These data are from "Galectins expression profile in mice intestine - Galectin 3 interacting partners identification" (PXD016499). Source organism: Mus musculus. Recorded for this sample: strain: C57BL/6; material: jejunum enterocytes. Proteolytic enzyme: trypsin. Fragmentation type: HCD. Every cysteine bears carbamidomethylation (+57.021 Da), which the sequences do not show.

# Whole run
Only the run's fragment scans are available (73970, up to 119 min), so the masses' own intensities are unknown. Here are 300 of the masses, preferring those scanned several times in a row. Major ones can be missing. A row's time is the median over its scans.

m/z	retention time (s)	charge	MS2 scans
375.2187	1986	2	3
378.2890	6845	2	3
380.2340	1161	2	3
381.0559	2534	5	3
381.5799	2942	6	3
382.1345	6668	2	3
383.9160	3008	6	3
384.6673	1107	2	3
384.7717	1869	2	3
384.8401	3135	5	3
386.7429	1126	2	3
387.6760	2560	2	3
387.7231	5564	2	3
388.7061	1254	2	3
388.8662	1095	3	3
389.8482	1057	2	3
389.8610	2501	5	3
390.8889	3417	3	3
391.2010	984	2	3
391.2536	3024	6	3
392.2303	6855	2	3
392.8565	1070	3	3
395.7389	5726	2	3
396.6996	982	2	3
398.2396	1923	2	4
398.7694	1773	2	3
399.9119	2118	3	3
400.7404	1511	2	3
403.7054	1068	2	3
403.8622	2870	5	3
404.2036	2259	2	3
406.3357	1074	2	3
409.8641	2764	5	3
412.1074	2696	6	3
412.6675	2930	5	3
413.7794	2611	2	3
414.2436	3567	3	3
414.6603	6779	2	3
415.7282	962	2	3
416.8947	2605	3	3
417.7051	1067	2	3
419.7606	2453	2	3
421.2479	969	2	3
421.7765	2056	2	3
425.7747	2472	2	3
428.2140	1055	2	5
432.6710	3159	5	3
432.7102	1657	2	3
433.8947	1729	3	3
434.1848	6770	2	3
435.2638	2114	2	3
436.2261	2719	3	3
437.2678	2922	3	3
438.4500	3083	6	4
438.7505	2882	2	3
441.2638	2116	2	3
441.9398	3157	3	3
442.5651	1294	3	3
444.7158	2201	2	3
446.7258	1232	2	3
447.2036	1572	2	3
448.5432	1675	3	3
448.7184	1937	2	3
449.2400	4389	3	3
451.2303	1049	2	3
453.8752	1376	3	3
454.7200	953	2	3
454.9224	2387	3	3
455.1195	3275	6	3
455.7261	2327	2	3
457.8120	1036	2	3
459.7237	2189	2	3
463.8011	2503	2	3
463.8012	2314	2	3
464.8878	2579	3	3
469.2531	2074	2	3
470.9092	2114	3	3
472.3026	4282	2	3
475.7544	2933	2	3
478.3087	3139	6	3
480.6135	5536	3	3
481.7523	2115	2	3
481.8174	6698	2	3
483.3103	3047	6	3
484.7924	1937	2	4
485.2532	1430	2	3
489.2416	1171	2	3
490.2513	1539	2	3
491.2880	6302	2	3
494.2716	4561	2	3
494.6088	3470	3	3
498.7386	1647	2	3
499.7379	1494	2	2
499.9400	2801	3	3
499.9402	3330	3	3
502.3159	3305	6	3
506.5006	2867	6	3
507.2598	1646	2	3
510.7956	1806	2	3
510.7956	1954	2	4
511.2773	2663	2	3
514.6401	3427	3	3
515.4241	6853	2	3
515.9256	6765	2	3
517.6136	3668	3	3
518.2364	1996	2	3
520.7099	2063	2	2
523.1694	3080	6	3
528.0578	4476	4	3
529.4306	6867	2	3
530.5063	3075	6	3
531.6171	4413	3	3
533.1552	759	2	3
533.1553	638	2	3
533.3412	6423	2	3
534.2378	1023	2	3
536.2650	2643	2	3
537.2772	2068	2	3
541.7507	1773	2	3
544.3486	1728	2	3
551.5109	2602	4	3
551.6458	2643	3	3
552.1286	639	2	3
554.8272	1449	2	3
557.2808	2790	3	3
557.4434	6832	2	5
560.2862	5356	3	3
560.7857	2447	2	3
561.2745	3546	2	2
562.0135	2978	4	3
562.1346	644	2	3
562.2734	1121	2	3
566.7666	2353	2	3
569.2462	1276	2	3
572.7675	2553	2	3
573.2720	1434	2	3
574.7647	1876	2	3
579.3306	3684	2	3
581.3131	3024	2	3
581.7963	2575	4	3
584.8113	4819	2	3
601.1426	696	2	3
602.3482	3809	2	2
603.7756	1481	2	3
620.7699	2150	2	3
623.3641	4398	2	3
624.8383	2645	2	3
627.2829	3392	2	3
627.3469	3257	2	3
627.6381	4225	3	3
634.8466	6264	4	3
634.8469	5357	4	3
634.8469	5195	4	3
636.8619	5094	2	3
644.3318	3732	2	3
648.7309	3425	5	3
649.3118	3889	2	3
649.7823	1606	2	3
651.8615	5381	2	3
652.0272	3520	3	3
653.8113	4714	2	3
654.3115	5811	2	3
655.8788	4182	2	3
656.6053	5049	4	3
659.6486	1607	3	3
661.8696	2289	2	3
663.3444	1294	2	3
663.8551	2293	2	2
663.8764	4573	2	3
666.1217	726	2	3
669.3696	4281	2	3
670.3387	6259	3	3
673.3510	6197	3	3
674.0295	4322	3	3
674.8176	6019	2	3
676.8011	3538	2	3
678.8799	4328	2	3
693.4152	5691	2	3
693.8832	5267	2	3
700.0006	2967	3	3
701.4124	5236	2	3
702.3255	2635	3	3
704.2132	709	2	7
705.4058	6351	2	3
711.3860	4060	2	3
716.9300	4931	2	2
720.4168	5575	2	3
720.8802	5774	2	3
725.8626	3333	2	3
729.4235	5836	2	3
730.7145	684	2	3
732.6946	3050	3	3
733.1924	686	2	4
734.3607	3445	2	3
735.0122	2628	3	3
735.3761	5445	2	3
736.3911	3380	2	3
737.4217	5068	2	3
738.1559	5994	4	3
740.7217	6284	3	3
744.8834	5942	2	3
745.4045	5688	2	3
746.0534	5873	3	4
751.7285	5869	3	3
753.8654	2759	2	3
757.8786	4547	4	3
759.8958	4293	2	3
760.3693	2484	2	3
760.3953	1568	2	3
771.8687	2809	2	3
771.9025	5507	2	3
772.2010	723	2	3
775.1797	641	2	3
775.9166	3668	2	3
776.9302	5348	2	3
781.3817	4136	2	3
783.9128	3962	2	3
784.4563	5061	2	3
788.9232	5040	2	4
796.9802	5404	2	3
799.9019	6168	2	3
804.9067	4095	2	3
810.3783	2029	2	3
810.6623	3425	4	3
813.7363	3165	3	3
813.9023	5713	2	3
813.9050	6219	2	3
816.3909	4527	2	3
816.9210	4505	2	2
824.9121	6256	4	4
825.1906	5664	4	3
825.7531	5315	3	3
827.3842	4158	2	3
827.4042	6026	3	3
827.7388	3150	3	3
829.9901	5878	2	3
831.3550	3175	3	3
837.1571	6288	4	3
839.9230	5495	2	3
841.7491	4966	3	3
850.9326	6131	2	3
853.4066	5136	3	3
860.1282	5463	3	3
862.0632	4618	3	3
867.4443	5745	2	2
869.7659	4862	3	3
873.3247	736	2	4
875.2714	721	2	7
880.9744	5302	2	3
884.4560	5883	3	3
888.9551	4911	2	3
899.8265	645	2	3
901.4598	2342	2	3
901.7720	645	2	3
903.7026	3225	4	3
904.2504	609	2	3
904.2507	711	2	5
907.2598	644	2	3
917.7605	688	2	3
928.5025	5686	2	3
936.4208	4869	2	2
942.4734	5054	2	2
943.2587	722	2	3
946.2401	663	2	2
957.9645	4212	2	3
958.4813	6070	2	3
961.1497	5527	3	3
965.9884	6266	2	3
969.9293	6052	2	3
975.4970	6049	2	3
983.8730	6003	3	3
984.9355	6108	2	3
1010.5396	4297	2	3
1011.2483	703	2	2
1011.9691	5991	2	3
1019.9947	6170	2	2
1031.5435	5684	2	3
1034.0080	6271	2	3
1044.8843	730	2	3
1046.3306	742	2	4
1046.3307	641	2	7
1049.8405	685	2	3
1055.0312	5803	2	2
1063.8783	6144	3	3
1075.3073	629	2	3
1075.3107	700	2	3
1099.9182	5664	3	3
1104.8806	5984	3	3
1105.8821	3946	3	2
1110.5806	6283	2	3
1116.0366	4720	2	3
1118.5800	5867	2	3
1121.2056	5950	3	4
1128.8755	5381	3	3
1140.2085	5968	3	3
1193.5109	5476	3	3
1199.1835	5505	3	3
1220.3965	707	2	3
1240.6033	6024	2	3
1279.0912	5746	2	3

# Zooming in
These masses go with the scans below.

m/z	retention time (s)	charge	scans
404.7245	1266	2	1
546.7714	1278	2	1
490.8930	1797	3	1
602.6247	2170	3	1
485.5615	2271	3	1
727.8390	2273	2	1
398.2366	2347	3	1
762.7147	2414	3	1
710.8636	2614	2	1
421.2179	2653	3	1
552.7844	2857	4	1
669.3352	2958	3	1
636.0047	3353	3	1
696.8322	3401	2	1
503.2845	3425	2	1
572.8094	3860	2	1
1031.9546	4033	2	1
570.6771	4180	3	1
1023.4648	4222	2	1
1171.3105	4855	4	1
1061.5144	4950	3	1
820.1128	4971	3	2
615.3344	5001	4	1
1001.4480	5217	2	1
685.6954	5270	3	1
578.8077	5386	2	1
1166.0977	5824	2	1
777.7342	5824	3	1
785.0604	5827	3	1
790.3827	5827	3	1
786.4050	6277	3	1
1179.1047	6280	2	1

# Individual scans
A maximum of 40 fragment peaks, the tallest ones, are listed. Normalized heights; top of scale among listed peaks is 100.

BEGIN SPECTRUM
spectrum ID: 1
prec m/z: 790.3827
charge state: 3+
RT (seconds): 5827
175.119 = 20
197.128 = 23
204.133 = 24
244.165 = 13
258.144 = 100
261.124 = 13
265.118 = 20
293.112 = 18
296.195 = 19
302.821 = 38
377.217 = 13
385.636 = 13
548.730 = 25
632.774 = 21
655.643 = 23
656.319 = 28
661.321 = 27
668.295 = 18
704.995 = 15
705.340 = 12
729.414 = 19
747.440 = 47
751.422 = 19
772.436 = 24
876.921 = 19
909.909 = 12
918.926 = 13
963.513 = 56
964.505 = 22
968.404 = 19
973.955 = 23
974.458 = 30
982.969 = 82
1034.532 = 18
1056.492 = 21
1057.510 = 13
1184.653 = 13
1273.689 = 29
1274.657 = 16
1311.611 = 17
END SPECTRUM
Marked peaks: 204.133 y(2); 751.422 y(7); 963.513 y(9); 1034.532 y(10); 1273.689 y(13); 876.921 y(17)++; 982.969 y(19)++; 1056.492 y(20)++; 258.144 b(3); 968.404 b(9); 973.955 y(19)-H2O++; 974.458 y(19)-NH3++
Assignment: SGLFPDDVVQPAAAPDLSFSLGK with a calcium ion in place of two protons (+37.947 Da) (unlocalised), probability 40%

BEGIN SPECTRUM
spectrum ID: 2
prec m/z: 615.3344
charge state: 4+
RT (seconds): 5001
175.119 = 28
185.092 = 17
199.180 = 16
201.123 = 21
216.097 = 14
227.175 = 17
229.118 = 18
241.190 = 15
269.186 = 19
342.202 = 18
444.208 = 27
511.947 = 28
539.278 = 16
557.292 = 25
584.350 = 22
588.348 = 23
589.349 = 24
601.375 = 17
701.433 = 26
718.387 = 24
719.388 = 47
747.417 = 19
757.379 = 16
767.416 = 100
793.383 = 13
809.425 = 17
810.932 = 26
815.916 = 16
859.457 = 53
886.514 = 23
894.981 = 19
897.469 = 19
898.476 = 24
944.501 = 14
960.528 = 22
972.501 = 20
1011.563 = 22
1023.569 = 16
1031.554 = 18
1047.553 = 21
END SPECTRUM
Marked peaks: 601.375 y(5); 767.416 y(13)++; 511.947 y(13)+++; 810.932 y(14)++; 859.457 y(15)++; 894.981 y(16)++; 216.097 b(2); 444.208 b(4); 557.292 b(5); 584.350 y(5)-NH3; 539.278 b(5)-H2O; 185.092 internal PS; 199.180 internal LI-CO; 201.123 internal LD-CO; 227.175 internal LI; 229.118 internal LD; 342.202 internal LDL
Assignment: NTLDLIAPSPADVQHWVQGLRK, probability 90%

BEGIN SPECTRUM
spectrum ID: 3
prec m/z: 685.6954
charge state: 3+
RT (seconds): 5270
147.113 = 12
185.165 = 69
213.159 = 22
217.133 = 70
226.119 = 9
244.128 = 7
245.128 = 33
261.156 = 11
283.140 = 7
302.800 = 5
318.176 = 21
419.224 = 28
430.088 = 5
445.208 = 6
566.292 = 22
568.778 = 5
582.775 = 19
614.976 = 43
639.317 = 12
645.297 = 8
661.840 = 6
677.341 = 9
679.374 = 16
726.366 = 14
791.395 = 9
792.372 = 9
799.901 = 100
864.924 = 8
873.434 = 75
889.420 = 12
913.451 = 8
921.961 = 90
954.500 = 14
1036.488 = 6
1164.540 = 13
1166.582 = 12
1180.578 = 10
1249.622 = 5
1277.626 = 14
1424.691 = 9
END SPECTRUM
Marked peaks: 147.113 y(1); 261.156 y(2); 318.176 y(3); 419.224 y(4); 566.292 y(5); 679.374 y(6); 954.500 y(8); 1166.582 y(10); 661.840 y(11)++; 726.366 y(12)++; 799.901 y(13)++; 873.434 y(14)++; 921.961 y(15)++; 614.976 y(15)+++; 213.159 b(2); 244.128 y(2)-NH3; 864.924 y(14)-NH3++; 913.451 y(15)-NH3++; 185.165 a(2); 217.133 internal PF-CO; 245.128 internal PF; 677.341 internal PFFER
Assignment: VLPFFERPDFQLFTGNK, probability 99%

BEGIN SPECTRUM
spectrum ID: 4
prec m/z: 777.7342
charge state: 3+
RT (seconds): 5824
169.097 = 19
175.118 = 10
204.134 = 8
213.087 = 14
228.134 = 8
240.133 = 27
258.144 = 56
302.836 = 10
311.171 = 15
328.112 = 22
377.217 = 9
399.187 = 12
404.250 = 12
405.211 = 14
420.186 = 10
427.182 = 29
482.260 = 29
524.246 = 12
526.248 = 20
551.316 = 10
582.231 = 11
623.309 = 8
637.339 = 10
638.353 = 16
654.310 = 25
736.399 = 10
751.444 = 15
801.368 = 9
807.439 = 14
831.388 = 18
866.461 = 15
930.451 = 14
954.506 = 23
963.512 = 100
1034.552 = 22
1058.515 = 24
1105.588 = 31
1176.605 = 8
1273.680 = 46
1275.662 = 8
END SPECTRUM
Marked peaks: 204.134 y(2); 404.250 y(4); 551.316 y(5); 638.353 y(6); 751.444 y(7); 866.461 y(8); 963.512 y(9); 482.260 y(9)++; 1034.552 y(10); 1105.588 y(11); 1176.605 y(12); 1273.680 y(13); 637.339 y(13)++; 258.144 b(3); 405.211 b(4); 831.388 b(8); 930.451 b(9); 1058.515 b(10); 311.171 y(6)-NH3++; 240.133 b(3)-H2O; 377.217 a(4); 169.097 internal PA; 213.087 internal PD; 228.134 internal VQ; 328.112 internal PDD; 427.182 internal PDDV; 526.248 internal PDDVV; 654.310 internal PDDVVQ
Assignment: SGLFPDDVVQPAAAPDLSFSLGK, probability 99%

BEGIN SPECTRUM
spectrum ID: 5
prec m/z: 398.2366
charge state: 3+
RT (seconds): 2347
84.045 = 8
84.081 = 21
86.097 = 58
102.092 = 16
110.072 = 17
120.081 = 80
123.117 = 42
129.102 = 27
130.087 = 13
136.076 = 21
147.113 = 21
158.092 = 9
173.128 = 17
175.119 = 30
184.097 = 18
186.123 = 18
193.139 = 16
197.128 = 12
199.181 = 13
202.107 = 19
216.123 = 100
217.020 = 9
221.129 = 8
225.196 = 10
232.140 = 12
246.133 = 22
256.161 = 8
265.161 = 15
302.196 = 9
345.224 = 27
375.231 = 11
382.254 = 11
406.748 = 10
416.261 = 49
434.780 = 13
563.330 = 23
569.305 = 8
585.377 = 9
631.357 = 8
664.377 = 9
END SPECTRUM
Marked peaks: 175.119 y(1); 232.140 y(2); 345.224 y(3); 416.261 y(4); 563.330 y(5); 664.377 y(6); 382.254 b(3); 158.092 y(1)-NH3; 256.161 b(4)-H2O++; 84.081 immonium K-NH3; 86.097 immonium L/I; 120.081 immonium F
Assignment: RPKFTFALGR, probability 99%

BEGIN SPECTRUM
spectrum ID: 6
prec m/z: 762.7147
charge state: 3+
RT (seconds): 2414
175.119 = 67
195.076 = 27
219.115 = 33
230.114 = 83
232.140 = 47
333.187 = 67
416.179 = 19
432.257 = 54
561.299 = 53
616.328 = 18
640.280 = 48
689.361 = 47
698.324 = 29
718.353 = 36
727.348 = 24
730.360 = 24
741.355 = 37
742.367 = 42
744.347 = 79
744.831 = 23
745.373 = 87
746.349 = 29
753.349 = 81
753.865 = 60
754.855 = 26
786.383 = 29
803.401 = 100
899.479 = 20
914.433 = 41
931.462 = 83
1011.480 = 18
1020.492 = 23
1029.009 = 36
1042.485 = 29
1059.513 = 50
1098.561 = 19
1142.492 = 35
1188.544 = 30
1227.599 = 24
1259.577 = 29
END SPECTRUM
Marked peaks: 175.119 y(1); 232.140 y(2); 333.187 y(3); 432.257 y(4); 561.299 y(5); 689.361 y(6); 803.401 y(7); 931.462 y(8); 1059.513 y(9); 1188.544 y(10); 1259.577 y(11); 1029.009 y(18)++; 230.114 b(2); 416.179 b(4); 899.479 b(8); 1098.561 b(10); 1227.599 b(11); 742.367 b(13)++; 786.383 y(7)-NH3; 914.433 y(8)-NH3; 1042.485 y(9)-NH3; 1020.492 y(18)-NH3++
Assignment: TQGELKELQAEQQNQEVTGR, probability 99%

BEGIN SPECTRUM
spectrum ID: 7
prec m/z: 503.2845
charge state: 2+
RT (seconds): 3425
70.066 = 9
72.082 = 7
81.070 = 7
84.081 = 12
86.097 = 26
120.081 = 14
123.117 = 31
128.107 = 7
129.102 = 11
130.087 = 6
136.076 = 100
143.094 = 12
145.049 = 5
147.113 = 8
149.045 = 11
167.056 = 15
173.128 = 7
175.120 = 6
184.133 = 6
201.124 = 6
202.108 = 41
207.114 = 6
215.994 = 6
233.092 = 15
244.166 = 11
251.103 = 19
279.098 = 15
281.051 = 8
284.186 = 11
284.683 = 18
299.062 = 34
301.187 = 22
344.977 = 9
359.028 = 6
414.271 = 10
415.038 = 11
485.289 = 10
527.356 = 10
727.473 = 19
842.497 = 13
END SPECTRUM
Marked peaks: 147.113 y(1); 244.166 y(2); 301.187 y(3); 414.271 y(4); 527.356 y(5); 727.473 y(7); 842.497 y(8); 279.098 b(2); 129.102 y(1)-H2O; 130.087 y(1)-NH3; 251.103 a(2); 173.128 internal SL-CO; 201.124 internal SL; 70.066 immonium P; 84.081 immonium K-NH3; 86.097 immonium L/I; 136.076 immonium Y
Assignment: YDSLLLGPK, probability 99%

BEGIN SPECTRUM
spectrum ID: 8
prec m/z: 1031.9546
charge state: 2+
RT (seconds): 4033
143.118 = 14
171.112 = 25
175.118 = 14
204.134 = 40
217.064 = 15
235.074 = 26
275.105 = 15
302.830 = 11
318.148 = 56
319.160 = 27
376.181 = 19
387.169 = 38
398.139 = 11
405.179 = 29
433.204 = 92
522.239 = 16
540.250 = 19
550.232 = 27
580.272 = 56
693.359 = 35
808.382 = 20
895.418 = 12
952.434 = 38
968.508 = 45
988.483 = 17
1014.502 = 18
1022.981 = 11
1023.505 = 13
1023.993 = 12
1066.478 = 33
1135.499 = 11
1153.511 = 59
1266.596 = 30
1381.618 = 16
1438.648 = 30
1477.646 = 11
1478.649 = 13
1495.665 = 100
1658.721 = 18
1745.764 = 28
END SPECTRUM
Marked peaks: 204.134 y(2); 319.160 y(3); 376.181 y(4); 433.204 y(5); 580.272 y(6); 693.359 y(7); 808.382 y(8); 895.418 y(9); 952.434 y(10); 1066.478 y(11); 1153.511 y(12); 1266.596 y(13); 1381.618 y(14); 1438.648 y(15); 1495.665 y(16); 1658.721 y(17); 1745.764 y(18); 171.112 b(2); 318.148 b(3); 405.179 b(4); 1135.499 y(12)-H2O; 1477.646 y(16)-H2O; 1478.649 y(16)-NH3; 387.169 b(4)-H2O; 550.232 b(5)-H2O; 143.118 a(2); 217.064 internal M[+15.9949]S-H2O; 235.074 internal M[+15.9949]S; 398.139 internal M[+15.9949]SY
Assignment: AVM[+15.9949]SYGGDLSNGSDLFGGN[+0.9840]GK, probability 99%

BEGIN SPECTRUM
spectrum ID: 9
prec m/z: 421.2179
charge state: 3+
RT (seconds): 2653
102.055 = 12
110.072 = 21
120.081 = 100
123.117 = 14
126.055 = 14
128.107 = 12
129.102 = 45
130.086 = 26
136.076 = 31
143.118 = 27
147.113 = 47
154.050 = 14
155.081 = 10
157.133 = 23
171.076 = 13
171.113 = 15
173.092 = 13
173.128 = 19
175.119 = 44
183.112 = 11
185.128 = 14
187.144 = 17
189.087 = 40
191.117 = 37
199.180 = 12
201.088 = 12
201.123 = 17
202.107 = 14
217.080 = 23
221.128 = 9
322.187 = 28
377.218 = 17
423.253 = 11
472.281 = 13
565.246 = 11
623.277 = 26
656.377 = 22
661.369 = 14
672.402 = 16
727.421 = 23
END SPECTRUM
Marked peaks: 147.113 y(1); 423.253 y(3); 661.369 y(5); 217.080 b(2); 129.102 y(1)-H2O; 130.086 y(1)-NH3; 322.187 y(5)-H2O++; 189.087 a(2); 102.055 immonium E; 110.072 immonium H; 136.076 immonium Y
Assignment: SEEAAITHYLK, probability 90%

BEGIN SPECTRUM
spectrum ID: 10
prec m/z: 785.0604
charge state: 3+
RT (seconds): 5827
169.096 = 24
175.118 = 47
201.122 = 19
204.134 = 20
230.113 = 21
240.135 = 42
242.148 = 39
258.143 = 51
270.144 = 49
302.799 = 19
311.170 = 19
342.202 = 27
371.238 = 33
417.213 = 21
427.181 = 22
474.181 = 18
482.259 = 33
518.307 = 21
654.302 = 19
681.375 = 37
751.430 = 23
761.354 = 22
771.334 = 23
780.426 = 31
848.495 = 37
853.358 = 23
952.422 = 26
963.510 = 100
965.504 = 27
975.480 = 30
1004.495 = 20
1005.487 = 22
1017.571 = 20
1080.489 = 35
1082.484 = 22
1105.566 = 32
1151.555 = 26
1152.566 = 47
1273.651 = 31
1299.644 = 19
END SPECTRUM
Marked peaks: 204.134 y(2); 751.430 y(7); 963.510 y(9); 482.259 y(9)++; 258.143 b(3); 853.358 b(8); 1080.489 b(10); 240.135 b(3)-H2O; 311.170 internal PAAA
Assignment: SGLFPDDVVQPAAAPDLSFSLGK plus a sodium ion in place of a proton (+21.982 Da), site not determined, probability 40%

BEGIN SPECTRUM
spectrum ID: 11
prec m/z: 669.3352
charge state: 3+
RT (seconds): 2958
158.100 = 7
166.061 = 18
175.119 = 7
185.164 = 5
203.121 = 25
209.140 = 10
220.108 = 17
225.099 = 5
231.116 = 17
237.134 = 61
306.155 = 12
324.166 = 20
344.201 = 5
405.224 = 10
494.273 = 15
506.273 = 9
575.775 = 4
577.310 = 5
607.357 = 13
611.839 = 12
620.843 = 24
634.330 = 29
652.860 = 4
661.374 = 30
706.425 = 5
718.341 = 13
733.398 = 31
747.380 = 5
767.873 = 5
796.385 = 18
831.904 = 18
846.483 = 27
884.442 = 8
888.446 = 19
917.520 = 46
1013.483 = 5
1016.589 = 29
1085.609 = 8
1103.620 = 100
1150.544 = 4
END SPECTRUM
Marked peaks: 175.119 y(1); 747.380 y(6); 884.442 y(7); 1013.483 y(8); 1150.544 y(9); 575.775 y(9)++; 718.341 y(12)++; 767.873 y(13)++; 796.385 y(14)++; 831.904 y(15)++; 888.446 y(16)++; 231.116 b(2); 344.201 b(3); 203.121 a(2)
Assignment: MVLAGVGVEHEHLVECAR, probability 99%

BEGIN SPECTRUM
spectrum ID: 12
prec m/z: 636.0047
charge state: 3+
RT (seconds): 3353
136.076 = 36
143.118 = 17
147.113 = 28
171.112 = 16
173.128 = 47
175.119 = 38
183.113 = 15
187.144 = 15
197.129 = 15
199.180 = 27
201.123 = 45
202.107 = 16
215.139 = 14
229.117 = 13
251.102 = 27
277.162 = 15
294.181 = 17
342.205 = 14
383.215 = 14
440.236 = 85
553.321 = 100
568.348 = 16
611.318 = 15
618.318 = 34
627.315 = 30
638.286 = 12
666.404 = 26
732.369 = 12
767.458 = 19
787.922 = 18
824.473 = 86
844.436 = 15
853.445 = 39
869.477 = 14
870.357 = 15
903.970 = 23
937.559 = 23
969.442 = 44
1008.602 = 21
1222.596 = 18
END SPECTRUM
Marked peaks: 175.119 y(1); 383.215 y(3); 440.236 y(4); 553.321 y(5); 277.162 y(5)++; 666.404 y(6); 767.458 y(7); 824.473 y(8); 937.559 y(9); 1008.602 y(10); 787.922 y(16)++; 853.445 y(17)++; 903.970 y(18)++; 201.123 b(2); 969.442 b(10); 844.436 y(17)-H2O++; 183.113 b(2)-H2O; 1222.596 b(13)-H2O; 173.128 a(2); 143.118 internal IG-CO; 171.112 internal IG; 187.144 internal TI-CO; 197.129 internal TI-H2O; 215.139 internal TI
Assignment: VTMGGDHSLAIGTIIGHAR, probability 99%

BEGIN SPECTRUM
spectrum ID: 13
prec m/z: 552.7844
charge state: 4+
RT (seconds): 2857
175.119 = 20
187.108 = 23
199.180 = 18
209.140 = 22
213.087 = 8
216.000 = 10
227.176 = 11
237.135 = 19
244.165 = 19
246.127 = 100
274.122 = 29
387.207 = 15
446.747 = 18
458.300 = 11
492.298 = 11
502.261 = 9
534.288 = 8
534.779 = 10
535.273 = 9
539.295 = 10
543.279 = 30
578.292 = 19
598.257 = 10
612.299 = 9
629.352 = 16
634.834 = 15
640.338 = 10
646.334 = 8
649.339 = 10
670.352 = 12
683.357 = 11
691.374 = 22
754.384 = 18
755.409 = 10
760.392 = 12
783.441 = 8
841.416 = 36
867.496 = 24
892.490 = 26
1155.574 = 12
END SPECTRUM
Marked peaks: 175.119 y(1); 892.490 y(7); 446.747 y(7)++; 612.299 y(10)++; 670.352 b(6); 783.441 b(7); 502.261 y(8)-H2O++; 187.108 a(2)
Assignment: DVTRPTITTSDEPDTLYKR, probability 90%
Looks chimeric with: CILLSNLSNTSHAPK (3+), giving 244.165 y(2); 274.122 b(2); 387.207 b(3); 539.295 y(5); 640.338 y(6); 754.384 y(7); 841.416 y(8); 1155.574 y(11)

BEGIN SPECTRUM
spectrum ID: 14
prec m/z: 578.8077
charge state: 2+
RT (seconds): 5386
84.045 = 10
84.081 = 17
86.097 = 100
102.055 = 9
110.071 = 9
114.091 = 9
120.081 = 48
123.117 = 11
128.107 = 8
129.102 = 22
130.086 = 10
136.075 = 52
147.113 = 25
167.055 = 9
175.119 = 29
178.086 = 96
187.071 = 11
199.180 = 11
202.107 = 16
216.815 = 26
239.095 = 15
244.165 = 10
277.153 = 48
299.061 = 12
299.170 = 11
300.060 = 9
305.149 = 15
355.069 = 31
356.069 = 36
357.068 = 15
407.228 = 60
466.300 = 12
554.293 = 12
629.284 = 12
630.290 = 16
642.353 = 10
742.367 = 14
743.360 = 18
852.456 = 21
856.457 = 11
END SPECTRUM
Marked peaks: 147.113 y(1); 407.228 y(3); 554.293 y(4); 852.456 y(7); 305.149 b(2); 129.102 y(1)-H2O; 130.086 y(1)-NH3; 178.086 a(1); 277.153 a(2); 299.170 internal ANL; 84.081 immonium K-NH3; 86.097 immonium L/I; 120.081 immonium F; 136.075 immonium Y
Assignment: [+42.0106]-YVANLFPYK, probability 85%

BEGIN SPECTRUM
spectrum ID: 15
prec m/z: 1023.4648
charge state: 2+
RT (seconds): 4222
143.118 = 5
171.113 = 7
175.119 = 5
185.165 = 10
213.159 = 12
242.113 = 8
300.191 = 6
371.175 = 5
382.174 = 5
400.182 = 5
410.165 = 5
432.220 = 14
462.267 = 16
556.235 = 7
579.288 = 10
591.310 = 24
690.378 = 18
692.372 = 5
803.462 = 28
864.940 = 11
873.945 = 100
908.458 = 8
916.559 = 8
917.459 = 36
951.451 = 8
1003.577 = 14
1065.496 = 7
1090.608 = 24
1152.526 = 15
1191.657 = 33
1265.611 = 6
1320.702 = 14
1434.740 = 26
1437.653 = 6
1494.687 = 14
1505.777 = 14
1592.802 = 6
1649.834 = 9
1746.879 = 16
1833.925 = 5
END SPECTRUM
Marked peaks: 432.220 y(5); 579.288 y(6); 692.372 y(7); 951.451 y(10); 1065.496 y(11); 1152.526 y(12); 1265.611 y(13); 1437.653 y(15); 1494.687 y(16); 171.113 b(2); 371.175 b(4)-H2O; 143.118 a(2)
Assignment: AVMSYGGDLSNGSDLFGGNGK, probability 99%

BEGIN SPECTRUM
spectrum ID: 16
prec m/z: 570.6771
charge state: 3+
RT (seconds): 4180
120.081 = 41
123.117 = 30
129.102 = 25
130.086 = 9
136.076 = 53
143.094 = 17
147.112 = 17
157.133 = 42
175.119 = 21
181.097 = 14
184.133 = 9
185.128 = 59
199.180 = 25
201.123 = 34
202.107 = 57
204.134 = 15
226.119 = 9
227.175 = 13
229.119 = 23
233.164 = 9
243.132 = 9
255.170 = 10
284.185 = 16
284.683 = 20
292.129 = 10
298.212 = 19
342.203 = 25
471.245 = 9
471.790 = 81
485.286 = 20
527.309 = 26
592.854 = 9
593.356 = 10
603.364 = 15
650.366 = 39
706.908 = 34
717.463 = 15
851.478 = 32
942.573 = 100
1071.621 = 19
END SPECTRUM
Marked peaks: 175.119 y(1); 717.463 y(6); 942.573 y(8); 471.790 y(8)++; 1071.621 y(9); 592.854 y(10)++; 650.366 y(11)++; 706.908 y(12)++; 185.128 b(2); 298.212 b(3); 527.309 y(9)-H2O++; 157.133 a(2); 199.180 internal IL-CO; 201.123 internal TV; 226.119 internal PQ; 227.175 internal IL; 229.119 internal LD; 243.132 internal IE; 342.203 internal ILD; 471.245 internal LDIE; 593.356 y(10)++ M+1
Assignment: IAILDIEPQTLKTVR, probability 99%

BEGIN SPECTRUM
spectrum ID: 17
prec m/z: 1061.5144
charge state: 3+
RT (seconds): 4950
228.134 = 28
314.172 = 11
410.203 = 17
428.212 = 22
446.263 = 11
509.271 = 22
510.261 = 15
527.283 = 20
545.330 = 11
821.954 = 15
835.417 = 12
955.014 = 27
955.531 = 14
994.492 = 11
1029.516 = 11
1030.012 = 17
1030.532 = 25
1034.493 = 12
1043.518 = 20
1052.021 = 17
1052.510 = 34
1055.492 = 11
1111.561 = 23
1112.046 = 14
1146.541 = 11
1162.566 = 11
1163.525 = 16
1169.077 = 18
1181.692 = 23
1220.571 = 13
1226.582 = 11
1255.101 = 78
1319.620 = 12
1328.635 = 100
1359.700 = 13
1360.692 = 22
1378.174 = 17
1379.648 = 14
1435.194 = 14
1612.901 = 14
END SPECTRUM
Marked peaks: 446.263 y(4); 545.330 y(5); 821.954 y(15)++; 1111.561 y(20)++; 1169.077 y(21)++; 1226.582 y(22)++; 1255.101 y(23)++; 1328.635 y(24)++; 1378.174 y(25)++; 1435.194 y(26)++; 314.172 b(3); 428.212 b(4); 527.283 b(5); 1319.620 b(24)++; 410.203 b(4)-H2O; 509.271 b(5)-H2O; 510.261 b(5)-NH3; 228.134 internal LN
Assignment: EALNVFGDDYATEDGTGVRDYIHVVDLAK, probability 90%

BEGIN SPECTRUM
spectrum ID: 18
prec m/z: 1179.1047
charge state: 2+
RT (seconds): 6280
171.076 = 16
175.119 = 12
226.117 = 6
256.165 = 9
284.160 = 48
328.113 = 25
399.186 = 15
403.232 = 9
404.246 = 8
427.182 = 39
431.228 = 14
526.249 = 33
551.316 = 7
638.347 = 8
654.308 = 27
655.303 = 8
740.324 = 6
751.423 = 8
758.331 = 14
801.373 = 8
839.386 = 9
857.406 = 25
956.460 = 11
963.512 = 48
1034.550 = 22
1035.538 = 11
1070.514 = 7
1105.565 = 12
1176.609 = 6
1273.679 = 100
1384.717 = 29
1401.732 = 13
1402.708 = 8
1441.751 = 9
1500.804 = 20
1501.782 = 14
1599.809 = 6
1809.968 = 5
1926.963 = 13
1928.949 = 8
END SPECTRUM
Against scan 4, the neutral mass is about 26.01 Da heavier. Shared peaks include that scan's y(4), y(5), y(6), y(9), y(10), y(12) and y(13). Moved by the same mass: that scan's b(3) to 284.160, b(4) to 431.228, b(8) to 857.406, b(9) to 956.460.
Marked peaks: 404.246 y(4); 551.316 y(5); 638.347 y(6); 751.423 y(7); 963.512 y(9); 1034.550 y(10); 1176.609 y(12); 1273.679 y(13); 1401.732 y(14); 1500.804 y(15); 1926.963 y(19); 171.076 b(2); 284.160 b(3); 431.228 b(4); 758.331 b(7); 857.406 b(8); 956.460 b(9); 1384.717 y(14)-NH3; 740.324 b(7)-H2O; 839.386 b(8)-H2O; 256.165 a(3); 403.232 a(4); 226.117 internal QP; 328.113 internal PDD; 427.182 internal PDDV; 526.249 internal PDDVV; 654.308 internal PDDVVQ
Assignment: [+26.0157]-SGLFPDDVVQPAAAPDLSFSLGK, probability 85%

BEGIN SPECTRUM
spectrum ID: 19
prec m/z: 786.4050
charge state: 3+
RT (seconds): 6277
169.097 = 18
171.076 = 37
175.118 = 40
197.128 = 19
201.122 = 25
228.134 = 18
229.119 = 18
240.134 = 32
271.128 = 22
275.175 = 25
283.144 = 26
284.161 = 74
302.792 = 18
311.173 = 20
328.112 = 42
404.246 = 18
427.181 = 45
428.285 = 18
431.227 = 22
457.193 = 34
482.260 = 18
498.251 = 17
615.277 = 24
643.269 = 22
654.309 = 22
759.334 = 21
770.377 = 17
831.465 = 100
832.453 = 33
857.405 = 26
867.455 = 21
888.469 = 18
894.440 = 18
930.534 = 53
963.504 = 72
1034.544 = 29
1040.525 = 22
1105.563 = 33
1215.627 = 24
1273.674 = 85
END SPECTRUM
Marked peaks: 404.246 y(4); 963.504 y(9); 482.260 y(9)++; 1034.544 y(10); 1273.674 y(13); 171.076 b(2); 284.161 b(3); 431.227 b(4); 857.405 b(8); 240.134 internal PAA; 311.173 internal PAAA; 328.112 internal PDD; 427.181 internal PDDV; 654.309 internal PDDVVQ
Assignment: [+26.0157]-SGLFPDDVVQPAAAPDLSFSLGK, probability 40%

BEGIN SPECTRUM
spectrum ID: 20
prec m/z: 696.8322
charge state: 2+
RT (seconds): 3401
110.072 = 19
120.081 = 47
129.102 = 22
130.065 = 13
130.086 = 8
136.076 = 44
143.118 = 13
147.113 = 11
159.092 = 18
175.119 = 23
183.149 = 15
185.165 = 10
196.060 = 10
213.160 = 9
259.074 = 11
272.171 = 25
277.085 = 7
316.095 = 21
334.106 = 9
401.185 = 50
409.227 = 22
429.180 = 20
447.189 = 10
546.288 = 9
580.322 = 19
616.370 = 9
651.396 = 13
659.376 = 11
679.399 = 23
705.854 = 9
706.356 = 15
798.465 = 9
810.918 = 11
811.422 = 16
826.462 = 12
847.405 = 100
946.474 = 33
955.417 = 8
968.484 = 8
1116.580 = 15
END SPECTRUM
Marked peaks: 175.119 y(1); 847.405 y(8); 946.474 y(9); 1116.580 y(11); 277.085 b(2); 334.106 b(3); 447.189 b(4); 259.074 b(2)-H2O; 316.095 b(3)-H2O; 429.180 b(4)-H2O; 159.092 immonium W
Assignment: EM[+15.9949]GIVPSWGGTSR, probability 90%

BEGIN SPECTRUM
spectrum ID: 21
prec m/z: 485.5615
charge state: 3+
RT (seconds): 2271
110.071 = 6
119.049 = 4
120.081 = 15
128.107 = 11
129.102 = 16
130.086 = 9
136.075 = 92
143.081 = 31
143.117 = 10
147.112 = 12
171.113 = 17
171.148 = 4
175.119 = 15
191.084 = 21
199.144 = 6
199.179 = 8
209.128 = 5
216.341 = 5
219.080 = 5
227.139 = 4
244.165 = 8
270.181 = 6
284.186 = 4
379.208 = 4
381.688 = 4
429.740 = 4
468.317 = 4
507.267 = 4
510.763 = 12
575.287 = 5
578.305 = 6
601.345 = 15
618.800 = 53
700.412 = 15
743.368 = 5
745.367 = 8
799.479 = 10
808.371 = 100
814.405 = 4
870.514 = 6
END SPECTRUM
Marked peaks: 175.119 y(1); 379.208 y(3); 510.763 y(8)++; 575.287 y(9)++; 618.800 y(10)++; 219.080 b(2); 191.084 a(2); 120.081 immonium F
Assignment: SMSELRDQEFGR, probability 90%
Looks chimeric with: VAVVNQIAR (2+), giving 171.113 b(2); 270.181 b(3); 601.345 y(5); 700.412 y(6); 799.479 y(7); 870.514 y(8)

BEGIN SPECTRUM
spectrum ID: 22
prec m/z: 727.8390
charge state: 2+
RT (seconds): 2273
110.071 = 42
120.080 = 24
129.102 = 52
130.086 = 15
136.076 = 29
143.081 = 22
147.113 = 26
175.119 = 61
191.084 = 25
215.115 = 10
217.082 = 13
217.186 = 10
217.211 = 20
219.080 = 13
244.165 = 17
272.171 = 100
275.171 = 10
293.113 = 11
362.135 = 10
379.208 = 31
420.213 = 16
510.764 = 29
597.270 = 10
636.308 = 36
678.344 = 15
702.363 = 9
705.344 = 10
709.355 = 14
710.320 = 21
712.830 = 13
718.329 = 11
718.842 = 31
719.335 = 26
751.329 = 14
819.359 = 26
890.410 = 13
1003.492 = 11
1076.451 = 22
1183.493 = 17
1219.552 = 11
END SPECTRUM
Same neutral mass as scan 21, in a different charge state and at about the same time. The peaks in common include that scan's b(2), y(1), y(3) and y(8)++.
Marked peaks: 175.119 y(1); 379.208 y(3); 636.308 y(5); 751.329 y(6); 510.764 y(8)++; 219.080 b(2); 819.359 b(7); 215.115 y(2)-NH3; 890.410 y(7)-NH3; 1003.492 y(8)-NH3; 191.084 a(2); 217.082 internal SE; 120.080 immonium F
Assignment: SMSELRDQEFGR, probability 99%

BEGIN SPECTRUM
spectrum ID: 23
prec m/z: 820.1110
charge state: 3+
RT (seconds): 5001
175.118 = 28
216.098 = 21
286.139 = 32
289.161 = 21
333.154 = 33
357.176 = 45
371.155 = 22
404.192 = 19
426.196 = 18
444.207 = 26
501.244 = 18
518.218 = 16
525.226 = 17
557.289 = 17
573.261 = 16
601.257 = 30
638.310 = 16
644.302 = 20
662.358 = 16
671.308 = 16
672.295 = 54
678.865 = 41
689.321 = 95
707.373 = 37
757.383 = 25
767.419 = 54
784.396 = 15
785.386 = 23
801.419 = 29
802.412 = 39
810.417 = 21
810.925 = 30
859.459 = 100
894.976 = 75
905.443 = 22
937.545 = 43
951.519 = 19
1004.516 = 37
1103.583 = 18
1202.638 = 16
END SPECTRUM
The same neutral mass as scan 2, in a different charge state and at about the same time. Recurring here: that scan's b(2), b(4), b(5), y(13)++, y(14)++, y(15)++ and y(16)++.
Marked peaks: 767.419 y(13)++; 810.925 y(14)++; 859.459 y(15)++; 894.976 y(16)++; 951.519 y(17)++; 216.098 b(2); 444.207 b(4); 557.289 b(5); 802.412 y(14)-NH3++; 426.196 b(4)-H2O; 286.139 internal ADV; 371.155 internal SPAD
Assignment: NTLDLIAPSPADVQHWVQGLRK, probability 90%

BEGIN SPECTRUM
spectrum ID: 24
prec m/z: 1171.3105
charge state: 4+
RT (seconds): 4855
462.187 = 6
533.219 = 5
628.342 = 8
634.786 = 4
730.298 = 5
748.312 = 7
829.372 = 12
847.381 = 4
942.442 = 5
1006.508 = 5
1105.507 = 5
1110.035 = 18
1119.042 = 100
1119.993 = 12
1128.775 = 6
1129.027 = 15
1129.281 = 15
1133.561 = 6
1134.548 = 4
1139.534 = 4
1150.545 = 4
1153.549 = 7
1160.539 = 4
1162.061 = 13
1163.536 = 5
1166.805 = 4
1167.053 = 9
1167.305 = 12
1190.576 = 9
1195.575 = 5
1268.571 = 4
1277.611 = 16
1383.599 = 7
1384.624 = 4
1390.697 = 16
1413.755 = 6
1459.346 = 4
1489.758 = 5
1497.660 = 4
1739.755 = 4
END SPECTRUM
Marked peaks: 942.442 y(8); 1105.507 y(9); 1268.571 y(10); 634.786 y(10)++; 1383.599 y(11); 1739.755 y(14); 1166.805 prec-H2O++++; 1167.053 prec-NH3++++; 1167.305 prec-NH3++++ M+1
Assignment: [+42.0106]-KHEAFESDLAAHQDRVEQIAAIAQELNELDYYDSHNVNTR, probability 35%

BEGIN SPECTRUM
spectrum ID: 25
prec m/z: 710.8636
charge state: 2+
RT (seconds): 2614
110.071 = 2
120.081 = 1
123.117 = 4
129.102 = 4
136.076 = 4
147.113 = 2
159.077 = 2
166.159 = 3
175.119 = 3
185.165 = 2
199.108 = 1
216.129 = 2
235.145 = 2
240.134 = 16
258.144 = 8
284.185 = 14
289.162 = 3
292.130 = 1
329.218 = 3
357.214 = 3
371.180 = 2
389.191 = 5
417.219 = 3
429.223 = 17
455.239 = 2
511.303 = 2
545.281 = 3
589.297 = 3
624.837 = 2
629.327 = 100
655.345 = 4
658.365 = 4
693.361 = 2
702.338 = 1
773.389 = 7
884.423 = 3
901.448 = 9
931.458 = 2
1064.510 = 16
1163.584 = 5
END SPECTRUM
Marked peaks: 175.119 y(1); 289.162 y(3); 417.219 y(4); 545.281 y(5); 658.365 y(6); 773.389 y(7); 901.448 y(8); 1064.510 y(9); 1163.584 y(10); 159.077 b(2); 258.144 b(3); 357.214 b(4); 884.423 y(8)-NH3; 240.134 b(3)-H2O; 329.218 a(4); 136.076 immonium Y
Assignment: ASVVYQDLQQGGR, probability 99%

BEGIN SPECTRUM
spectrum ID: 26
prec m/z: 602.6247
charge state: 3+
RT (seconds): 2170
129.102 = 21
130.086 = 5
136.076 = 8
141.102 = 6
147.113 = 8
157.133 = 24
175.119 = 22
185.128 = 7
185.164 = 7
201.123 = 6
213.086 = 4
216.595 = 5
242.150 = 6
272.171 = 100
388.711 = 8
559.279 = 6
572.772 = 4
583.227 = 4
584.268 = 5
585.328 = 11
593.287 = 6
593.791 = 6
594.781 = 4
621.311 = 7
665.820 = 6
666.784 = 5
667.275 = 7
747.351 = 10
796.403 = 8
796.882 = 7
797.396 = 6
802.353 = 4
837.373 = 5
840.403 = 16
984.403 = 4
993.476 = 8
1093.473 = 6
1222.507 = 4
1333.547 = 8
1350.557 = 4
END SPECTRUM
Marked peaks: 175.119 y(1); 272.171 y(2); 621.311 y(5); 837.373 y(7); 747.351 y(13)++; 185.128 b(2); 593.287 b(11)++; 802.353 y(14)-H2O++; 584.268 b(11)-H2O++; 157.133 a(2); 201.123 internal VT; 213.086 internal PD; 242.150 internal IQ; 593.791 b(11)++ M+1
Assignment: AIQESGFHVTDHPDPR, probability 90%

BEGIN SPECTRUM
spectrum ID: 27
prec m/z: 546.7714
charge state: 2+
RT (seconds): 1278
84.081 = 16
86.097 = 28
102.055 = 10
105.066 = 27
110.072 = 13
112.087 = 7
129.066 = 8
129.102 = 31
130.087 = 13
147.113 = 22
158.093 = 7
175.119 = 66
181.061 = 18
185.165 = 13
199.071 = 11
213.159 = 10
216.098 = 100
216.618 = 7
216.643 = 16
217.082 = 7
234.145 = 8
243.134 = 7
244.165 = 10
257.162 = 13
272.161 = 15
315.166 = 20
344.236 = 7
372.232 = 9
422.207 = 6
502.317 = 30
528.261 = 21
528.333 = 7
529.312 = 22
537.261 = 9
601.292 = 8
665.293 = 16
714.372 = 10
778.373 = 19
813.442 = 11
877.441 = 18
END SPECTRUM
Marked peaks: 147.113 y(1); 422.207 y(3); 665.293 y(5); 778.373 y(6); 877.441 y(7); 216.098 b(2); 315.166 b(3); 129.102 y(1)-H2O; 130.087 y(1)-NH3; 257.162 y(2)-H2O; 601.292 y(5)-CH4SO; 813.442 y(7)-CH4SO; 199.071 b(2)-NH3; 84.081 immonium K-NH3; 86.097 immonium L/I; 102.055 immonium E
Assignment: SQVINEM[+15.9949]QK, probability 99%

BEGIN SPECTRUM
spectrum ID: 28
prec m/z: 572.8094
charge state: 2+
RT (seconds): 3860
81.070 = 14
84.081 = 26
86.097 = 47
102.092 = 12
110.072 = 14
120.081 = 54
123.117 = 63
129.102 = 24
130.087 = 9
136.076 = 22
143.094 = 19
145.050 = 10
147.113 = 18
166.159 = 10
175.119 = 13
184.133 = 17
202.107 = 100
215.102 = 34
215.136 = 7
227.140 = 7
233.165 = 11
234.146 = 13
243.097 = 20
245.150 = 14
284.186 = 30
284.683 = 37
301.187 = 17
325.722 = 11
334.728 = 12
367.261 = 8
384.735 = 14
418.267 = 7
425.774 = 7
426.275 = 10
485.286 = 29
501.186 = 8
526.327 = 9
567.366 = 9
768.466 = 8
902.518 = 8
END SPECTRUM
Marked peaks: 147.113 y(1); 234.146 y(2); 418.267 y(4); 902.518 y(8); 243.097 b(2); 501.186 b(4); 129.102 y(1)-H2O; 130.087 y(1)-NH3; 215.102 a(2); 84.081 immonium K-NH3; 86.097 immonium L/I
Assignment: [+26.0157]-SEEEILAISK, probability 70%

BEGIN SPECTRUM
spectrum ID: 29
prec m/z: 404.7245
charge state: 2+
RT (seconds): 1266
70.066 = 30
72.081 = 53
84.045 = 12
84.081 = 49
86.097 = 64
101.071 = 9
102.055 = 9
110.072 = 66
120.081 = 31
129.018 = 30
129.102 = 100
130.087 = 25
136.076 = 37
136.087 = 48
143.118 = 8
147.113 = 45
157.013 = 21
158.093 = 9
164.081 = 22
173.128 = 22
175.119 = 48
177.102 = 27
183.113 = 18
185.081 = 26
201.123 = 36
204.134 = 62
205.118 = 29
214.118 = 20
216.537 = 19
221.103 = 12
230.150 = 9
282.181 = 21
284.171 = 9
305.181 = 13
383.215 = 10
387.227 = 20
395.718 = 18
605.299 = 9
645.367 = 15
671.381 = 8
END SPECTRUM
Marked peaks: no ion series assigned
Assignment: unassigned

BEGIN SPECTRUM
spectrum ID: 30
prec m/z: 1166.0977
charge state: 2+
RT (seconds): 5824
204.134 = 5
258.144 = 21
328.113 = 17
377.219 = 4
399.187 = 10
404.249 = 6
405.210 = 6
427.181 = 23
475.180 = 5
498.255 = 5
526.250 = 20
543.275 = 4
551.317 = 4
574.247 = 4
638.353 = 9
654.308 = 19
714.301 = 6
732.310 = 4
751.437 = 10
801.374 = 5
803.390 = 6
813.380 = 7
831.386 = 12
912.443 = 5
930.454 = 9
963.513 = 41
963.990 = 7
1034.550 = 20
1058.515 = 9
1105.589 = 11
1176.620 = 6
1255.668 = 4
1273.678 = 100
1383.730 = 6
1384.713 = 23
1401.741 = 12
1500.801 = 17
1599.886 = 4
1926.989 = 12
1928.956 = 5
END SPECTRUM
The same neutral mass as scan 4, at another charge and at about the same time. Recurring here: that scan's y(5), y(6), y(7), y(9), y(10), y(11), y(12) and y(13).
Marked peaks: 204.134 y(2); 404.249 y(4); 551.317 y(5); 638.353 y(6); 751.437 y(7); 963.513 y(9); 1034.550 y(10); 1105.589 y(11); 1176.620 y(12); 1273.678 y(13); 1401.741 y(14); 1500.801 y(15); 1599.886 y(16); 1926.989 y(19); 963.990 y(19)++; 258.144 b(3); 405.210 b(4); 732.310 b(7); 831.386 b(8); 930.454 b(9); 1058.515 b(10); 1255.668 y(13)-H2O; 1383.730 y(14)-H2O; 1384.713 y(14)-NH3; 714.301 b(7)-H2O; 813.380 b(8)-H2O; 912.443 b(9)-H2O; 377.219 a(4); 803.390 a(8); 328.113 internal PDD; 427.181 internal PDDV; 475.180 internal FPDD; 526.250 internal PDDVV; 654.308 internal PDDVVQ
Assignment: SGLFPDDVVQPAAAPDLSFSLGK, probability 99%

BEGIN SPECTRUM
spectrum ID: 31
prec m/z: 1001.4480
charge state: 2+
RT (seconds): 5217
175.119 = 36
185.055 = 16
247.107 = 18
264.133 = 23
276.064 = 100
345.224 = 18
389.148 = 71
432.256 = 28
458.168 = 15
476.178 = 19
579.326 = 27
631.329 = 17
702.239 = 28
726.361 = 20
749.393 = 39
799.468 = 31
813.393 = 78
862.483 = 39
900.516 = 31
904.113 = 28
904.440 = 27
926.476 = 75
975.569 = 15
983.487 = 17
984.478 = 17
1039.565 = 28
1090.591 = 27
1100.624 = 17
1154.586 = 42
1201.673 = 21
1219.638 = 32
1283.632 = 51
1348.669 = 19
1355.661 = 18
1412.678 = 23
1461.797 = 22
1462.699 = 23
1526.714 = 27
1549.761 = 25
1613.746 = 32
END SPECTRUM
Marked peaks: 175.119 y(1); 345.224 y(3); 432.256 y(4); 579.326 y(5); 726.361 y(6); 813.393 y(7); 926.476 y(8); 1039.565 y(9); 1154.586 y(10); 1283.632 y(11); 1412.678 y(12); 1526.714 y(13); 1613.746 y(14); 276.064 b(2); 389.148 b(3); 476.178 b(4); 749.393 y(7)-CH4SO; 862.483 y(8)-CH4SO; 1090.591 y(10)-CH4SO; 1219.638 y(11)-CH4SO; 1348.669 y(12)-CH4SO; 458.168 b(4)-H2O; 702.239 b(6)-NH3
Assignment: CDLSNEEDILSM[+15.9949]FSAVR, probability 99%

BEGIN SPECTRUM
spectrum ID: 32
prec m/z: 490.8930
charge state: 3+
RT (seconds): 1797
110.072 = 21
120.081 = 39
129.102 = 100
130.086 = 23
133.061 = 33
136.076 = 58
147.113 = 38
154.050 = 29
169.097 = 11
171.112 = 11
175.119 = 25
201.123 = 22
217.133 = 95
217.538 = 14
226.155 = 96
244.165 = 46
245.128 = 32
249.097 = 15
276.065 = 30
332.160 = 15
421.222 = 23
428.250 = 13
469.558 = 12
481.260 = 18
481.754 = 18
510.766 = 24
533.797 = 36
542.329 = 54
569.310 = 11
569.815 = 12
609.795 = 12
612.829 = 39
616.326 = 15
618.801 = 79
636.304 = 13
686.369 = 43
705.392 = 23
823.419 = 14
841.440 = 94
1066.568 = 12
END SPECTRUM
Relative to scan 22, this peptide measures about 15.99 Da heavier. Recurring here: scan 22's y(1), y(5) and y(8)++.
Marked peaks: 175.119 y(1); 636.304 y(5); 510.766 y(8)++; 618.801 y(10)++; 609.795 y(10)-H2O++; 469.558 prec-CH4SO+++; 120.081 immonium F
Assignment: SM[+15.9949]SELRDQEFGR, probability 90%

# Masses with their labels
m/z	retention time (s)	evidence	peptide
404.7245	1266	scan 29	unlabelled
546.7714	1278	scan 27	SQVINEM[+15.9949]QK
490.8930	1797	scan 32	SM[+15.9949]SELRDQEFGR
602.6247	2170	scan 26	AIQESGFHVTDHPDPR
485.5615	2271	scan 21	SMSELRDQEFGR
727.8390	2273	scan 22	SMSELRDQEFGR
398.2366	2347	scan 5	RPKFTFALGR
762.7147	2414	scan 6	TQGELKELQAEQQNQEVTGR
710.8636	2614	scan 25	ASVVYQDLQQGGR
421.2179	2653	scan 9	SEEAAITHYLK
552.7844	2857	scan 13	DVTRPTITTSDEPDTLYKR
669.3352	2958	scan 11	MVLAGVGVEHEHLVECAR
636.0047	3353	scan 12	VTMGGDHSLAIGTIIGHAR
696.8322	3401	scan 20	EM[+15.9949]GIVPSWGGTSR
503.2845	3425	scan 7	YDSLLLGPK
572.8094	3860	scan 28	[+26.0157]-SEEEILAISK (uncertain)
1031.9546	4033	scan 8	AVM[+15.9949]SYGGDLSNGSDLFGGN[+0.9840]GK
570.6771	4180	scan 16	IAILDIEPQTLKTVR
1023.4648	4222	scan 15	AVMSYGGDLSNGSDLFGGNGK
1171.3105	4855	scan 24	[+42.0106]-KHEAFESDLAAHQDRVEQIAAIAQELNELDYYDSHNVNTR (only a guess)
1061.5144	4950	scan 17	EALNVFGDDYATEDGTGVRDYIHVVDLAK
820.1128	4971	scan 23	NTLDLIAPSPADVQHWVQGLRK
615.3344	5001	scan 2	NTLDLIAPSPADVQHWVQGLRK
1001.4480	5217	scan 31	CDLSNEEDILSM[+15.9949]FSAVR
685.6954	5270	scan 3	VLPFFERPDFQLFTGNK
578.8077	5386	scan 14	[+42.0106]-YVANLFPYK
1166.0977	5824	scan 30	SGLFPDDVVQPAAAPDLSFSLGK
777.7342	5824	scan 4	SGLFPDDVVQPAAAPDLSFSLGK
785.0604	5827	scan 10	SGLFPDDVVQPAAAPDLSFSLGK with a sodium ion in place of a proton (+21.982 Da) (unlocalised) (only a guess)
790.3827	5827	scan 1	SGLFPDDVVQPAAAPDLSFSLGK with a calcium ion in place of two protons (+37.947 Da); the site is not settled (only a guess)
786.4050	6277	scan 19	[+26.0157]-SGLFPDDVVQPAAAPDLSFSLGK (only a guess)
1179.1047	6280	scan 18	[+26.0157]-SGLFPDDVVQPAAAPDLSFSLGK